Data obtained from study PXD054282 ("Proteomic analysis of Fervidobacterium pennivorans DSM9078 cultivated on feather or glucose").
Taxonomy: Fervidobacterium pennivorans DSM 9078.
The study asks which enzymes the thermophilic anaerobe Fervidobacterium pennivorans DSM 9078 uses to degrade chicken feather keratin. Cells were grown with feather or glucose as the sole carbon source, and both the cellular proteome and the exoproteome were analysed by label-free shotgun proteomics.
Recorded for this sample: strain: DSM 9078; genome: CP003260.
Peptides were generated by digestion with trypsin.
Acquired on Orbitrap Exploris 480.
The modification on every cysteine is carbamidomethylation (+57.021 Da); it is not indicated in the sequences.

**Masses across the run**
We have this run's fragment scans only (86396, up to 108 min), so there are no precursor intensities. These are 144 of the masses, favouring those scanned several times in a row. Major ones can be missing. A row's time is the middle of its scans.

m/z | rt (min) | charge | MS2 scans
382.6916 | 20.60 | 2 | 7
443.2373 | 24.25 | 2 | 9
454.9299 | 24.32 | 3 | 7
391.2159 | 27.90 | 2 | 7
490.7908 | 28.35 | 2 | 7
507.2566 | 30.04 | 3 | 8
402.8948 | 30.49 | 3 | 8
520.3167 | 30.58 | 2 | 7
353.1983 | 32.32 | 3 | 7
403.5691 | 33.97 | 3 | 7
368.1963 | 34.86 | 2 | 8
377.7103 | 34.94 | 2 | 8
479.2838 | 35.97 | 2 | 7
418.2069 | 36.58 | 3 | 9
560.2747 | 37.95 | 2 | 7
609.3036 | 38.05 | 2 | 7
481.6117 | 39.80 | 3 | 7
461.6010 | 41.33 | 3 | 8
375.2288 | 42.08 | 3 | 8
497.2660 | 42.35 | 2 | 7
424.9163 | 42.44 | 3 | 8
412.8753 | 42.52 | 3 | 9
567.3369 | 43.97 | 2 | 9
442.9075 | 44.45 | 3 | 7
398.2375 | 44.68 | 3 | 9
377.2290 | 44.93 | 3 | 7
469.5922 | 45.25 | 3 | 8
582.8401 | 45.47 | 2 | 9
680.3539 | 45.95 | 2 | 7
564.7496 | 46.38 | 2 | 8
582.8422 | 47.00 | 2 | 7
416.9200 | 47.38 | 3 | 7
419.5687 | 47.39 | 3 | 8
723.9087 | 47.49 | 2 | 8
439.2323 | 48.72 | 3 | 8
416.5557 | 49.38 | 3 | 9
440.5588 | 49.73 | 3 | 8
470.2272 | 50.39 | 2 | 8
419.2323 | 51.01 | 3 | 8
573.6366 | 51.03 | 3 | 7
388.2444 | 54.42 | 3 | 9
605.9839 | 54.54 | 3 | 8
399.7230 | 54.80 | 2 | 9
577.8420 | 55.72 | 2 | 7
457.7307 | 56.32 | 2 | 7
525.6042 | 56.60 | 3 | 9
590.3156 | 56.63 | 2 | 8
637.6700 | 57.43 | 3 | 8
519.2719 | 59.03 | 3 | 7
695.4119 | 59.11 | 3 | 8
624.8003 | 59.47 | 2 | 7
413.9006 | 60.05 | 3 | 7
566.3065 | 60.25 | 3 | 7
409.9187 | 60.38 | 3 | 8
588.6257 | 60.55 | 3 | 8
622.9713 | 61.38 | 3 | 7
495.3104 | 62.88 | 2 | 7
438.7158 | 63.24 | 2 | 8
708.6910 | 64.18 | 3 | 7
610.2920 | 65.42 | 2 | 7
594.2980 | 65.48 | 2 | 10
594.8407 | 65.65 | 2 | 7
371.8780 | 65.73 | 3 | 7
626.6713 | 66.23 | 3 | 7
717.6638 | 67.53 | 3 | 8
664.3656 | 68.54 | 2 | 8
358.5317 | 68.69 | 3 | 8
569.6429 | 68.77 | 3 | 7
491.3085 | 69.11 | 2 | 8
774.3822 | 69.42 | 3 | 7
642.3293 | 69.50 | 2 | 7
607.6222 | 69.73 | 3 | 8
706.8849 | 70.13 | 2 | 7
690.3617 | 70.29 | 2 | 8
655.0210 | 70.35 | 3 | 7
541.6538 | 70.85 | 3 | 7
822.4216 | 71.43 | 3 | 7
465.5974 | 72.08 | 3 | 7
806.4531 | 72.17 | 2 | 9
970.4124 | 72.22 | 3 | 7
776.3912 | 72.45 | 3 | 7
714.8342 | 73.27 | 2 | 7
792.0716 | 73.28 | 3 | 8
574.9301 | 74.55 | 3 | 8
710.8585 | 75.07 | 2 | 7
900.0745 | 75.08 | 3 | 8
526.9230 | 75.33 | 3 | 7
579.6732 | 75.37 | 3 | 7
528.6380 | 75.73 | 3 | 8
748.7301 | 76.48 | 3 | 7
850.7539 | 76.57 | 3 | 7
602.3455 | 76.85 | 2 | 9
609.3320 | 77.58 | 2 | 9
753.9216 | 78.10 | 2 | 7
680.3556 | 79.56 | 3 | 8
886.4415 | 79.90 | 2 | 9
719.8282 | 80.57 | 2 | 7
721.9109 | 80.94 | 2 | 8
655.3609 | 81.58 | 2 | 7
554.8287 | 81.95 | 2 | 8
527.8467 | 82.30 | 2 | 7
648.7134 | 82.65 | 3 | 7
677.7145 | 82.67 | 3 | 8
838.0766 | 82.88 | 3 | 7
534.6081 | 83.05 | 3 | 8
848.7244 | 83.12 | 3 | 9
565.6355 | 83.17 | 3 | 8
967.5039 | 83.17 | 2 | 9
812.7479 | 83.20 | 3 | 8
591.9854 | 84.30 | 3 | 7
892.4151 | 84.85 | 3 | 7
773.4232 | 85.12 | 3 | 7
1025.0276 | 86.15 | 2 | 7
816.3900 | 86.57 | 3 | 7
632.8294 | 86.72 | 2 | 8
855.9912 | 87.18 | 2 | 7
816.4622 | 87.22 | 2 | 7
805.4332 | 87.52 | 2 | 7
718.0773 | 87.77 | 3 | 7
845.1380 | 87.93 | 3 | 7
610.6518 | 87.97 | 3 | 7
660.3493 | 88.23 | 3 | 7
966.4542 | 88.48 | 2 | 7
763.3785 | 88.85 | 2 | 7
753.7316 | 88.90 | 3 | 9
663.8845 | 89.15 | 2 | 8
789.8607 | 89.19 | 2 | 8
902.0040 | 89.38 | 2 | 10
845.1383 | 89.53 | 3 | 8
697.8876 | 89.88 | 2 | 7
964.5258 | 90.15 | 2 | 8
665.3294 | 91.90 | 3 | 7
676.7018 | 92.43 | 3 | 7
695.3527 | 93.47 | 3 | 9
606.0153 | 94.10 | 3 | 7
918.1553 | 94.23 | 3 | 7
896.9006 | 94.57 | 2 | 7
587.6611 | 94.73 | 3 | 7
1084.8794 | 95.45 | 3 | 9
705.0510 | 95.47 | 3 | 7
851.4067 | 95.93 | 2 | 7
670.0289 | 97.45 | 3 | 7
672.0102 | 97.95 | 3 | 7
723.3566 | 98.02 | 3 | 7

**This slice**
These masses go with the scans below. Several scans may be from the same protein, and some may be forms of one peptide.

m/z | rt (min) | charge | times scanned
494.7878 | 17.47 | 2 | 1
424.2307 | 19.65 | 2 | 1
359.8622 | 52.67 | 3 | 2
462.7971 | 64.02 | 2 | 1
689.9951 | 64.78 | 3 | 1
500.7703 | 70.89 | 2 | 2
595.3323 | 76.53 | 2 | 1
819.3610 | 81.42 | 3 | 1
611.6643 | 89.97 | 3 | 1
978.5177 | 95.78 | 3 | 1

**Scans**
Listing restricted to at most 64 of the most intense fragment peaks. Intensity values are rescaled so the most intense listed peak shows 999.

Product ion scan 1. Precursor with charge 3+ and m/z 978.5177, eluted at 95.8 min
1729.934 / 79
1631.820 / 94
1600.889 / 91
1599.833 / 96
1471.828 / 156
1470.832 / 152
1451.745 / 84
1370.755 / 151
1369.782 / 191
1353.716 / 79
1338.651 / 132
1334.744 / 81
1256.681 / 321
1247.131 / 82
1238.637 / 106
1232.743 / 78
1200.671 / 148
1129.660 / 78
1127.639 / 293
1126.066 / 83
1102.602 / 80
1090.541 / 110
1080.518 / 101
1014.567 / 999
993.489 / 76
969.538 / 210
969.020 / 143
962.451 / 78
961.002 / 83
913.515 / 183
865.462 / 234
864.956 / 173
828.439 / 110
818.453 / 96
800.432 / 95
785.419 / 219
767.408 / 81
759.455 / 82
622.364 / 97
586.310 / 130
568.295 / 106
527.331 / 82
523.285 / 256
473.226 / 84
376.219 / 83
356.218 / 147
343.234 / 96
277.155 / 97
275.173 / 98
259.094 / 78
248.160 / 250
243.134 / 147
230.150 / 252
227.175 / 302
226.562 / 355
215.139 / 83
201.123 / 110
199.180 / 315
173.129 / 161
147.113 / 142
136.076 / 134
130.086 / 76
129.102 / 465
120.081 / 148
Putative peptide: unidentified
Part of the spectrum fits: LLEETLELTKYVFQTK, charge 2, m/z 978.04; its peaks: 147.113 (y1) | 227.175 (b2) | 248.160 (y2) | 356.218 (b3) | 376.219 (y3) | 523.285 (y4) | 586.310 (b5) | 785.419 (y6) | 828.439 (b7) | 913.515 (y7) | 1014.567 (y8) | 1127.639 (y9) | 1256.681 (y10) | 1369.782 (y11)

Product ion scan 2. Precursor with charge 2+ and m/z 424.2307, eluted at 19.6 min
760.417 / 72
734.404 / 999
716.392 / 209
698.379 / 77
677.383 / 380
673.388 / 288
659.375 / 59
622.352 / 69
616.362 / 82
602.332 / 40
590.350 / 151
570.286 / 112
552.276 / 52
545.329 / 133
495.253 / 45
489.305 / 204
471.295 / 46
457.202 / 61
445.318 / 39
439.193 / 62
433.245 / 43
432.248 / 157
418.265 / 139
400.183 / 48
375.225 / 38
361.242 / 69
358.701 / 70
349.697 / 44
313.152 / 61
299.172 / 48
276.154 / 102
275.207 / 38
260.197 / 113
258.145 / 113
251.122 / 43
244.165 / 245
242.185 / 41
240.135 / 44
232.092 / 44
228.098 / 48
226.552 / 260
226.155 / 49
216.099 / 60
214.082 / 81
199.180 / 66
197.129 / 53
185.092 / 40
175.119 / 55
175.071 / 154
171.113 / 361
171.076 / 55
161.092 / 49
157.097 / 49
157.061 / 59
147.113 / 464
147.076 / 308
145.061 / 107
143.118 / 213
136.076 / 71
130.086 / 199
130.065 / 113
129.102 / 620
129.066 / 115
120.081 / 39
Putative peptide: SSGALGVEK
Conf.: 99%
Source protein: Formate hydrogenlyase subunit 3/multisubunit Na+/H+ antiporter, MnhD subunit (Ferpe_2016, H9UEX0)
Ions assigned: 147.113 (y1 +K) | 276.154 (y2 +E) | 375.225 (y3 +V) | 432.248 (y4 +G) | 545.329 (y5 +L) | 616.362 (y6 +A) | 673.388 (y7 +G) | 760.417 (y8 +S) | 175.071 (b2 +SS) | 232.092 (b3 +G) | 129.102 (y1-H2O) | 130.086 (y1-NH3) | 258.145 (y2-H2O) | 157.061 (b2-H2O) | 214.082 (b3-H2O) | 147.076 (a2) | 216.099 (internal SGA) | 299.172 (internal GALG)

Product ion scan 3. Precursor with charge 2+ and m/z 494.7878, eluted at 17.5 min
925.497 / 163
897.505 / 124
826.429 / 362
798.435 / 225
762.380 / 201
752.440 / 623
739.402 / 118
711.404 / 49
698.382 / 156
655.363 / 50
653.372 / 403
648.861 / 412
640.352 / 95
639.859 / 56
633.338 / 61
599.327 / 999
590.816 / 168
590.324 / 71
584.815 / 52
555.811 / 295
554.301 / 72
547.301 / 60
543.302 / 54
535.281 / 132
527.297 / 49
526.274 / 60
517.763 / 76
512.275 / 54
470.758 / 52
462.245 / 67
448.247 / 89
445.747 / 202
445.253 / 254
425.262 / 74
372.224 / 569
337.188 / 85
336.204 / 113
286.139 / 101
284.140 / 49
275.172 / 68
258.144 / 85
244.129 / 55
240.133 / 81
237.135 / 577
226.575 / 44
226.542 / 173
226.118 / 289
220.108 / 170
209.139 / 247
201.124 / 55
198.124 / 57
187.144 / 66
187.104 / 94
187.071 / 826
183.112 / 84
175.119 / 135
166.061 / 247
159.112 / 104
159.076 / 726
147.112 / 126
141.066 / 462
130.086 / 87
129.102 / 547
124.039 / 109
Putative peptide: VHVVEHLR
Conf.: 99%
Source protein: S-adenosylmethionine decarboxylase proenzyme (speH, H9UE59)
Ions assigned: 175.119 (y1 +R) | 425.262 (y3 +HL) | 554.301 (y4 +E) | 653.372 (y5 +V) | 752.440 (y6 +V) | 445.253 (y7(2+) +H) | 237.135 (b2 +VH) | 336.204 (b3 +V) | 209.139 (a2)

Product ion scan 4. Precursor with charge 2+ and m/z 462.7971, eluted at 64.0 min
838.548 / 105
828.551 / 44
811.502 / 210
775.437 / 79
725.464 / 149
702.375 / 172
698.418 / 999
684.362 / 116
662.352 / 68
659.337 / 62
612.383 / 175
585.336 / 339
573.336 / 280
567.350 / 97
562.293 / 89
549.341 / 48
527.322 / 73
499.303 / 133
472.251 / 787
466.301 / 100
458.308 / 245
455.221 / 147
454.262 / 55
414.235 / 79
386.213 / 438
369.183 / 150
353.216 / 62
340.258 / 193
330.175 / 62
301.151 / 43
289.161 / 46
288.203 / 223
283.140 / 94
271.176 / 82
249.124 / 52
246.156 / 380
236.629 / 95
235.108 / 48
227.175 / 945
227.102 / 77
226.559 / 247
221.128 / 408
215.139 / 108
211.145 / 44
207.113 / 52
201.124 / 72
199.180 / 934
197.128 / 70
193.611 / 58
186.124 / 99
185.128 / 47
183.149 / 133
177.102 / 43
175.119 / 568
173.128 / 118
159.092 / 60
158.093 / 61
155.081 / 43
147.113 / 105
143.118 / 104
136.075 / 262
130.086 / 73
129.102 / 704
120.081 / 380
Putative peptide: ILLIPEAR
Conf.: 99%
Source protein: Glycosyl transferase (Ferpe_0735, H9UBG2)
Ions assigned: 175.119 (y1 +R) | 246.156 (y2 +A) | 472.251 (y4 +PE) | 236.629 (y4(2+)) | 585.336 (y5 +I) | 698.418 (y6 +L) | 811.502 (y7 +L) | 227.175 (b2 +IL) | 340.258 (b3 +L) | 158.093 (y1-NH3) | 455.221 (y4-NH3) | 199.180 (a2) | 183.149 (internal IP-CO) | 211.145 (internal IP) | 227.102 (internal PE)

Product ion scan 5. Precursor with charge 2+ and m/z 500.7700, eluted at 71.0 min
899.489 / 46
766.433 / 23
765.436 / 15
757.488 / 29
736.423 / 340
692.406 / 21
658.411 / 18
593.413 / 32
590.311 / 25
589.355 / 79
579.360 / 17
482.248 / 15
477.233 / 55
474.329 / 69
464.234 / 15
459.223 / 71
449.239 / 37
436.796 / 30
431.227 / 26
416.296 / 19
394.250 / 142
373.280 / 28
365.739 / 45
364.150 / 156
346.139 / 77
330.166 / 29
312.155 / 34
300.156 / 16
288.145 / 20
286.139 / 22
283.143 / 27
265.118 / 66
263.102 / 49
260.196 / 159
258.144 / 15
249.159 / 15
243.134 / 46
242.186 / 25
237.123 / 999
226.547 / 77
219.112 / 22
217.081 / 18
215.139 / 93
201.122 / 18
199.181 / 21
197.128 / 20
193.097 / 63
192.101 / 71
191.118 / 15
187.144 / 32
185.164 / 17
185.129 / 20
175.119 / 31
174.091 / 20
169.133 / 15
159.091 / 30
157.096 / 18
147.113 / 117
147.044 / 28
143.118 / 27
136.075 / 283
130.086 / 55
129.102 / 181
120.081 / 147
Putative peptide: TYFDTILK
Conf.: 99%
Source protein: Formate hydrogenlyase subunit 3/multisubunit Na+/H+ antiporter, MnhD subunit (Ferpe_2016, H9UEX0)
Ions assigned: 147.113 (y1 +K) | 260.196 (y2 +L) | 373.280 (y3 +I) | 474.329 (y4 +T) | 589.355 (y5 +D) | 736.423 (y6 +F) | 899.489 (y7 +Y) | 265.118 (b2 +TY) | 129.102 (y1-H2O) | 130.086 (y1-NH3) | 242.186 (y2-H2O) | 237.123 (a2) | 187.144 (internal TI-CO) | 197.128 (internal TI-H2O) | 215.139 (internal TI) | 217.081 (internal DT) | 263.102 (internal FD) | 312.155 (internal DTI-H2O) | 330.166 (internal DTI) | 346.139 (internal FDT-H2O) | 364.150 (internal FDT) | 477.233 (internal FDTI) | 120.081 (imm F) | 136.075 (imm Y)

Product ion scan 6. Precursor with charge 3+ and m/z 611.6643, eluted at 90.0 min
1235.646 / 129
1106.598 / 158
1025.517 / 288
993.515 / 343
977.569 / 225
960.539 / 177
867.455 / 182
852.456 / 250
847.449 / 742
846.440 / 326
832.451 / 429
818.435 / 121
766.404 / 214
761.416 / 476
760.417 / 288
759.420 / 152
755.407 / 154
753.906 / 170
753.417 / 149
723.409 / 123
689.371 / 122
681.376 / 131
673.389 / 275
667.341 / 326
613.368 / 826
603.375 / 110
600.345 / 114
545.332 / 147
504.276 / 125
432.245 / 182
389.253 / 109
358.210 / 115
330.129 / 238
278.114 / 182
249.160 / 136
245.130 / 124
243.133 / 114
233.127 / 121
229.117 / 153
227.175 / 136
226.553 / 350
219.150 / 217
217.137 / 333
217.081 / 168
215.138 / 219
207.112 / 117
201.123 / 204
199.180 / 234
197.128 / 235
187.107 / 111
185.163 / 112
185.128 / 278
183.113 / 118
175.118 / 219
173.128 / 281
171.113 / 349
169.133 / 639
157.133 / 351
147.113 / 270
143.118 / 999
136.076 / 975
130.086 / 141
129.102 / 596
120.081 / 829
Compared with scan 2, this peptide measures about 985.52 Da heavier. The peaks in common include that scan's y1, y4, y5, y7 and y8.
Putative peptide: IAGASTVMAALSSGALGVEK
Conf.: 90%
Source protein: Formate hydrogenlyase subunit 3/multisubunit Na+/H+ antiporter, MnhD subunit (Ferpe_2016, H9UEX0)
Ions assigned: 147.113 (y1 +K) | 432.245 (y4 +GVE) | 545.332 (y5 +L) | 673.389 (y7 +GA) | 760.417 (y8 +S) | 847.449 (y9 +S) | 960.539 (y10 +L) | 185.128 (b2 +IA) | 600.345 (b7) | 129.102 (y1-H2O) | 130.086 (y1-NH3) | 157.133 (a2)

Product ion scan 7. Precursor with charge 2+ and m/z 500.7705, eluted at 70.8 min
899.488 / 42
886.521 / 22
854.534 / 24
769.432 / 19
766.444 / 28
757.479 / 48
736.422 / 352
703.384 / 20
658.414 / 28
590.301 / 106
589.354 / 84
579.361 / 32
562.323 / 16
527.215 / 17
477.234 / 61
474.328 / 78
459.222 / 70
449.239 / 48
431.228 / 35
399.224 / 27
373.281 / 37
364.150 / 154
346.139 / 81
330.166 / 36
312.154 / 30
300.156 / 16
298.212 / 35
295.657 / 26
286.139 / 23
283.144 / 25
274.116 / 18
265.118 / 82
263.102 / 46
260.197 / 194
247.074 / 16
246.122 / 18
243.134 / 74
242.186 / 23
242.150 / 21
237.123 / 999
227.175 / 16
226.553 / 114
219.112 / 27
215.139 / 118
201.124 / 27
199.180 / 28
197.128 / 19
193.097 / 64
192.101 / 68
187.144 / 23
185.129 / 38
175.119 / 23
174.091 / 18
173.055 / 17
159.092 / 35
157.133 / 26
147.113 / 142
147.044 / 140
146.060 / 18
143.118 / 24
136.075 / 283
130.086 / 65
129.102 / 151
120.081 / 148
The same precursor as scan 5 and at about the same time. Recurring here: that scan's b2, y1, y2, y3, y4, y5, y6 and y7.
Putative peptide: TYFDTILK
Conf.: 99%
Source protein: Formate hydrogenlyase subunit 3/multisubunit Na+/H+ antiporter, MnhD subunit (Ferpe_2016, H9UEX0)
Ions assigned: 147.113 (y1 +K) | 260.197 (y2 +L) | 373.281 (y3 +I) | 474.328 (y4 +T) | 589.354 (y5 +D) | 736.422 (y6 +F) | 899.488 (y7 +Y) | 265.118 (b2 +TY) | 527.215 (b4 +FD) | 129.102 (y1-H2O) | 130.086 (y1-NH3) | 242.186 (y2-H2O) | 237.123 (a2) | 187.144 (internal TI-CO) | 197.128 (internal TI-H2O) | 199.180 (internal IL-CO) | 215.139 (internal TI) | 227.175 (internal IL) | 263.102 (internal FD) | 312.154 (internal DTI-H2O) | 330.166 (internal DTI) | 346.139 (internal FDT-H2O) | 364.150 (internal FDT) | 477.234 (internal FDTI) | 120.081 (imm F) | 136.075 (imm Y)
Likely also present: LEVGELVLK, charge 2, m/z 500.31; its peaks: 243.134 (b2) | 399.224 (b4) | 658.414 (y6) | 757.479 (y7) | 886.521 (y8)

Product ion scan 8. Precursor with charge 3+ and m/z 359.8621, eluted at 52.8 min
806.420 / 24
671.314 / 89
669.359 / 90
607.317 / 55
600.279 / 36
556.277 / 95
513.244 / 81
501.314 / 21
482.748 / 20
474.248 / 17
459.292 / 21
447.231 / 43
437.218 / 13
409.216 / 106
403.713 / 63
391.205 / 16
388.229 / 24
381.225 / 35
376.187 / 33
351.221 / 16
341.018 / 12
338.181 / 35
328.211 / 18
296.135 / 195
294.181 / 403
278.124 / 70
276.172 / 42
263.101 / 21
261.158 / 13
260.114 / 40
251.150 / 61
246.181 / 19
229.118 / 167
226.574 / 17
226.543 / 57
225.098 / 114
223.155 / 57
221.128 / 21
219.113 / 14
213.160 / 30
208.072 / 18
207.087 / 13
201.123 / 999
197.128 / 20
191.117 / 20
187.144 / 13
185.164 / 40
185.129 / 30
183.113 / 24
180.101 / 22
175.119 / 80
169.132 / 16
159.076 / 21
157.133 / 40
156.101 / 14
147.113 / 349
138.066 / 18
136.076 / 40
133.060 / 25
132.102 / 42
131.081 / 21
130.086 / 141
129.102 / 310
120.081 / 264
Putative peptide: IASHIFDFK
Conf.: 99%
Source protein: Formate hydrogenlyase subunit 3/multisubunit Na+/H+ antiporter, MnhD subunit (Ferpe_2016, H9UEX0)
Ions assigned: 147.113 (y1 +K) | 294.181 (y2 +F) | 556.277 (y4 +FD) | 806.420 (y6 +HI) | 403.713 (y6(2+)) | 447.231 (y7(2+) +S) | 482.748 (y8(2+) +A) | 185.129 (b2 +IA) | 409.216 (b4 +SH) | 129.102 (y1-H2O) | 130.086 (y1-NH3) | 276.172 (y2-H2O) | 391.205 (b4-H2O) | 157.133 (a2) | 381.225 (a4) | 278.124 (internal ASH-H2O) | 296.135 (internal ASH) | 338.181 (internal SHI) | 376.187 (internal IFD) | 513.244 (internal HIFD) | 120.081 (imm F)

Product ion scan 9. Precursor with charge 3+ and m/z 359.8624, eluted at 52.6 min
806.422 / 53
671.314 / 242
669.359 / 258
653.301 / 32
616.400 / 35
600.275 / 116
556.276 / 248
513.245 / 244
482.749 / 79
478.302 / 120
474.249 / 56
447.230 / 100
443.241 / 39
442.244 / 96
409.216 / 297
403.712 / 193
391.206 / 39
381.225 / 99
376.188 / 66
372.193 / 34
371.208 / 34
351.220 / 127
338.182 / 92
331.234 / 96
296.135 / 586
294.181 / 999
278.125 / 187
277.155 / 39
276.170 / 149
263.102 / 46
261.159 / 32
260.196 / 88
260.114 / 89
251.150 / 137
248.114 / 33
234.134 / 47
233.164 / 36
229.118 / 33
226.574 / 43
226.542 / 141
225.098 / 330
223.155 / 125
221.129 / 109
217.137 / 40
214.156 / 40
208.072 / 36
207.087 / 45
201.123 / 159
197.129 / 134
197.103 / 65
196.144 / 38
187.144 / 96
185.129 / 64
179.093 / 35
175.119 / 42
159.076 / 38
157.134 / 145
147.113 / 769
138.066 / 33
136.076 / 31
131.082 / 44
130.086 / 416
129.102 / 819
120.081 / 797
Same precursor as scan 8 and at about the same time. Recurring here: that scan's b4, y1, y2, y4, y6, y6(2+), y7(2+) and y8(2+).
Putative peptide: IASHIFDFK
Conf.: 99%
Source protein: Formate hydrogenlyase subunit 3/multisubunit Na+/H+ antiporter, MnhD subunit (Ferpe_2016, H9UEX0)
Ions assigned: 147.113 (y1 +K) | 294.181 (y2 +F) | 556.276 (y4 +FD) | 806.422 (y6 +HI) | 403.712 (y6(2+)) | 447.230 (y7(2+) +S) | 482.749 (y8(2+) +A) | 185.129 (b2 +IA) | 409.216 (b4 +SH) | 669.359 (b6 +IF) | 129.102 (y1-H2O) | 130.086 (y1-NH3) | 276.170 (y2-H2O) | 277.155 (y2-NH3) | 391.206 (b4-H2O) | 157.134 (a2) | 381.225 (a4) | 131.082 (internal AS-CO) | 159.076 (internal AS) | 197.103 (internal SH-CO) | 207.087 (internal SH-H2O) | 223.155 (internal HI-CO) | 225.098 (internal SH) | 233.164 (internal IF-CO) | 251.150 (internal HI) | 261.159 (internal IF) | 263.102 (internal FD) | 278.125 (internal ASH-H2O) | 296.135 (internal ASH) | 338.182 (internal SHI) | 376.188 (internal IFD) | 513.245 (internal HIFD) | 120.081 (imm F)

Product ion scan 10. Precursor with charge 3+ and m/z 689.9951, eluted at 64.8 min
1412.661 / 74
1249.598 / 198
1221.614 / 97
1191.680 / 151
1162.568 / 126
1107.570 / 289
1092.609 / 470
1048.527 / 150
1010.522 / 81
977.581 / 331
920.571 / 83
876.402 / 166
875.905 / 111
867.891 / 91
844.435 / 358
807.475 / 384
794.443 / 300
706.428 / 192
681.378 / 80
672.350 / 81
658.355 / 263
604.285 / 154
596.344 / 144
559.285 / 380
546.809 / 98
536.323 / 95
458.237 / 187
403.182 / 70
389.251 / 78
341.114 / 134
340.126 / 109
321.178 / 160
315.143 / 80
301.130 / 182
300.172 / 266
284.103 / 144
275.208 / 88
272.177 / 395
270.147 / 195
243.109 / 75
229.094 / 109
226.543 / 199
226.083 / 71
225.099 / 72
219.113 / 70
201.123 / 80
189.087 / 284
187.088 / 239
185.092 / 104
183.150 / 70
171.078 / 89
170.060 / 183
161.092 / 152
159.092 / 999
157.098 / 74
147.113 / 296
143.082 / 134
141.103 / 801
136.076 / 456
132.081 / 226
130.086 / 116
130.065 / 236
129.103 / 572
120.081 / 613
Putative peptide: LWQNNYSNGFWVTHSSK
Conf.: 98%
Source protein: Glycosyl transferase (Ferpe_0735, H9UBG2)
Ions assigned: 147.113 (y1 +K) | 321.178 (y3 +SS) | 161.092 (y3(2+)) | 458.237 (y4 +H) | 559.285 (y5 +T) | 658.355 (y6 +V) | 844.435 (y7 +W) | 1048.527 (y9 +GF) | 1162.568 (y10 +N) | 1249.598 (y11 +S) | 1412.661 (y12 +Y) | 300.172 (b2 +LW) | 129.103 (y1-H2O) | 130.086 (y1-NH3) | 875.905 (y15-H2O(2+)) | 876.402 (y15-NH3(2+)) | 272.177 (a2) | 201.123 (internal VT) | 225.099 (internal HS) | 229.094 (internal NN) | 243.109 (internal QN) | 315.143 (internal WQ) | 120.081 (imm F) | 136.076 (imm Y) | 159.092 (imm W)

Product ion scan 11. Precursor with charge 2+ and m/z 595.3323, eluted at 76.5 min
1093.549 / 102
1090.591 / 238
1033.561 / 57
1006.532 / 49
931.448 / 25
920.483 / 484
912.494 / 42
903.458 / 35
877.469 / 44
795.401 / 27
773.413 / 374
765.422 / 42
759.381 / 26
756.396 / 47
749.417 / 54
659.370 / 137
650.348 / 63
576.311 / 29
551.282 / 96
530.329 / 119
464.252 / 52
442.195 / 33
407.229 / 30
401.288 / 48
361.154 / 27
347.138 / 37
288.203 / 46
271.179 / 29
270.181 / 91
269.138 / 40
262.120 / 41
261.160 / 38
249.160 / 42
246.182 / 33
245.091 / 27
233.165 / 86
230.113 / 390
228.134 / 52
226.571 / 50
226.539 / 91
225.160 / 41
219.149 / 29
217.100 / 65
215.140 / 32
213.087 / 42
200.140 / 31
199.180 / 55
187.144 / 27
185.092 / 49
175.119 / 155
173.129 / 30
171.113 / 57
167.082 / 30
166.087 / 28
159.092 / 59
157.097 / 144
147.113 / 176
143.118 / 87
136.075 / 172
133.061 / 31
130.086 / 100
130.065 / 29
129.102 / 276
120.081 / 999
Putative peptide: VGLFNEELIR
Conf.: 99%
Source protein: Glycosyl transferase (Ferpe_0735, H9UBG2)
Ions assigned: 175.119 (y1 +R) | 288.203 (y2 +I) | 401.288 (y3 +L) | 530.329 (y4 +E) | 659.370 (y5 +E) | 773.413 (y6 +N) | 920.483 (y7 +F) | 1033.561 (y8 +L) | 1090.591 (y9 +G) | 157.097 (b2 +VG) | 270.181 (b3 +L) | 271.179 (y2-NH3) | 756.396 (y6-NH3) | 903.458 (y7-NH3) | 129.102 (a2) | 143.118 (internal GL-CO) | 171.113 (internal GL) | 233.165 (internal LF-CO) | 261.160 (internal LF) | 262.120 (internal FN) | 120.081 (imm F)

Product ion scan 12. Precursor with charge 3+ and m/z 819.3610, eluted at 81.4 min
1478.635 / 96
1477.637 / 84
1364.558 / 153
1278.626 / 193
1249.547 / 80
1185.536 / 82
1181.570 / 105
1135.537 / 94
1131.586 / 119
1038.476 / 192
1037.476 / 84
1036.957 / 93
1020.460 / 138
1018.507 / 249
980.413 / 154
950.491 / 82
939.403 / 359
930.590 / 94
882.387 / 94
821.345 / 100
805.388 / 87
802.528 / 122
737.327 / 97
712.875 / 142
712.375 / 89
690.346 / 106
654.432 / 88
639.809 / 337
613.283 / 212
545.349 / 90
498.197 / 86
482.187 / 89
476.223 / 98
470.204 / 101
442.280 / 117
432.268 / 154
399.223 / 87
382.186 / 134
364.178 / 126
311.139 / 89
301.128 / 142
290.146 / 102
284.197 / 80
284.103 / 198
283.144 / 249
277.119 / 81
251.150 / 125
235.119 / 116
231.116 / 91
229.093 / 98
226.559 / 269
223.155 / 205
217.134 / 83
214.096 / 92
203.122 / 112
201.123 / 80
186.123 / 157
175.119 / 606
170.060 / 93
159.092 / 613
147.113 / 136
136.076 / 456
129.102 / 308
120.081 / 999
Putative peptide: WNVDLWYIDN[+0.9840]DSQDEEREK as its M+1 isotope
Conf.: 70%
Could also be: WNVDLWYIDNDSQDEEREK as its M+2 isotope [20%]
Source protein: Formate hydrogenlyase subunit 3/multisubunit Na+/H+ antiporter, MnhD subunit (Ferpe_2016, H9UEX0)
Ions assigned (top candidate): 147.113 (y1 +K) | 690.346 (y5) | 1020.460 (y8 +SQD) | 1478.635 (y12) | 821.345 (y13(2+) +Y) | 301.128 (b2 +WN) | 129.102 (y1-H2O) | 284.103 (b2-NH3) | 382.186 (b3-H2O) | 498.197 (b4-NH3) | 136.076 (imm Y) | 159.092 (imm W)

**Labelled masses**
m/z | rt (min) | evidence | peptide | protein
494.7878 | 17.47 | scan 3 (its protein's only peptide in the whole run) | VHVVEHLR | speH (rests on one peptide)
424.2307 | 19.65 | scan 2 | SSGALGVEK | Formate hydrogenlyase subunit 3/multisubunit Na+/H+ antiporter, MnhD subunit (H9UEX0)
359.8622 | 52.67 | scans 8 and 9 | IASHIFDFK | Formate hydrogenlyase subunit 3/multisubunit Na+/H+ antiporter, MnhD subunit (H9UEX0)
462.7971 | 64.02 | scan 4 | ILLIPEAR | Glycosyl transferase (H9UBG2)
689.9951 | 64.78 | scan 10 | LWQNNYSNGFWVTHSSK | Glycosyl transferase (H9UBG2)
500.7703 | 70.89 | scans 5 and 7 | TYFDTILK | Formate hydrogenlyase subunit 3/multisubunit Na+/H+ antiporter, MnhD subunit (H9UEX0)
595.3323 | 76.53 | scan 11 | VGLFNEELIR | Glycosyl transferase (H9UBG2)
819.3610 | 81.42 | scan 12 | WNVDLWYIDN[+0.9840]DSQDEEREK as its M+1 isotope (uncertain) | Formate hydrogenlyase subunit 3/multisubunit Na+/H+ antiporter, MnhD subunit (H9UEX0)
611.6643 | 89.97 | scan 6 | IAGASTVMAALSSGALGVEK | Formate hydrogenlyase subunit 3/multisubunit Na+/H+ antiporter, MnhD subunit (H9UEX0)
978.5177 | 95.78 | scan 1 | unlabelled | -

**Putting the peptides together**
- Scans 2, 5, 6, 7, 8, 9 and 12: 5 peptides of Formate hydrogenlyase subunit 3/multisubunit Na+/H+ antiporter, MnhD subunit (Ferpe_2016, H9UEX0). These scans cover residues 277-296, 389-407 and 442-458 of its 461 residues.
- Scans 4, 10 and 11: 3 peptides of Glycosyl transferase (Ferpe_0735, H9UBG2). These scans cover residues 177-186, 203-210 and 222-238 of its 331 residues.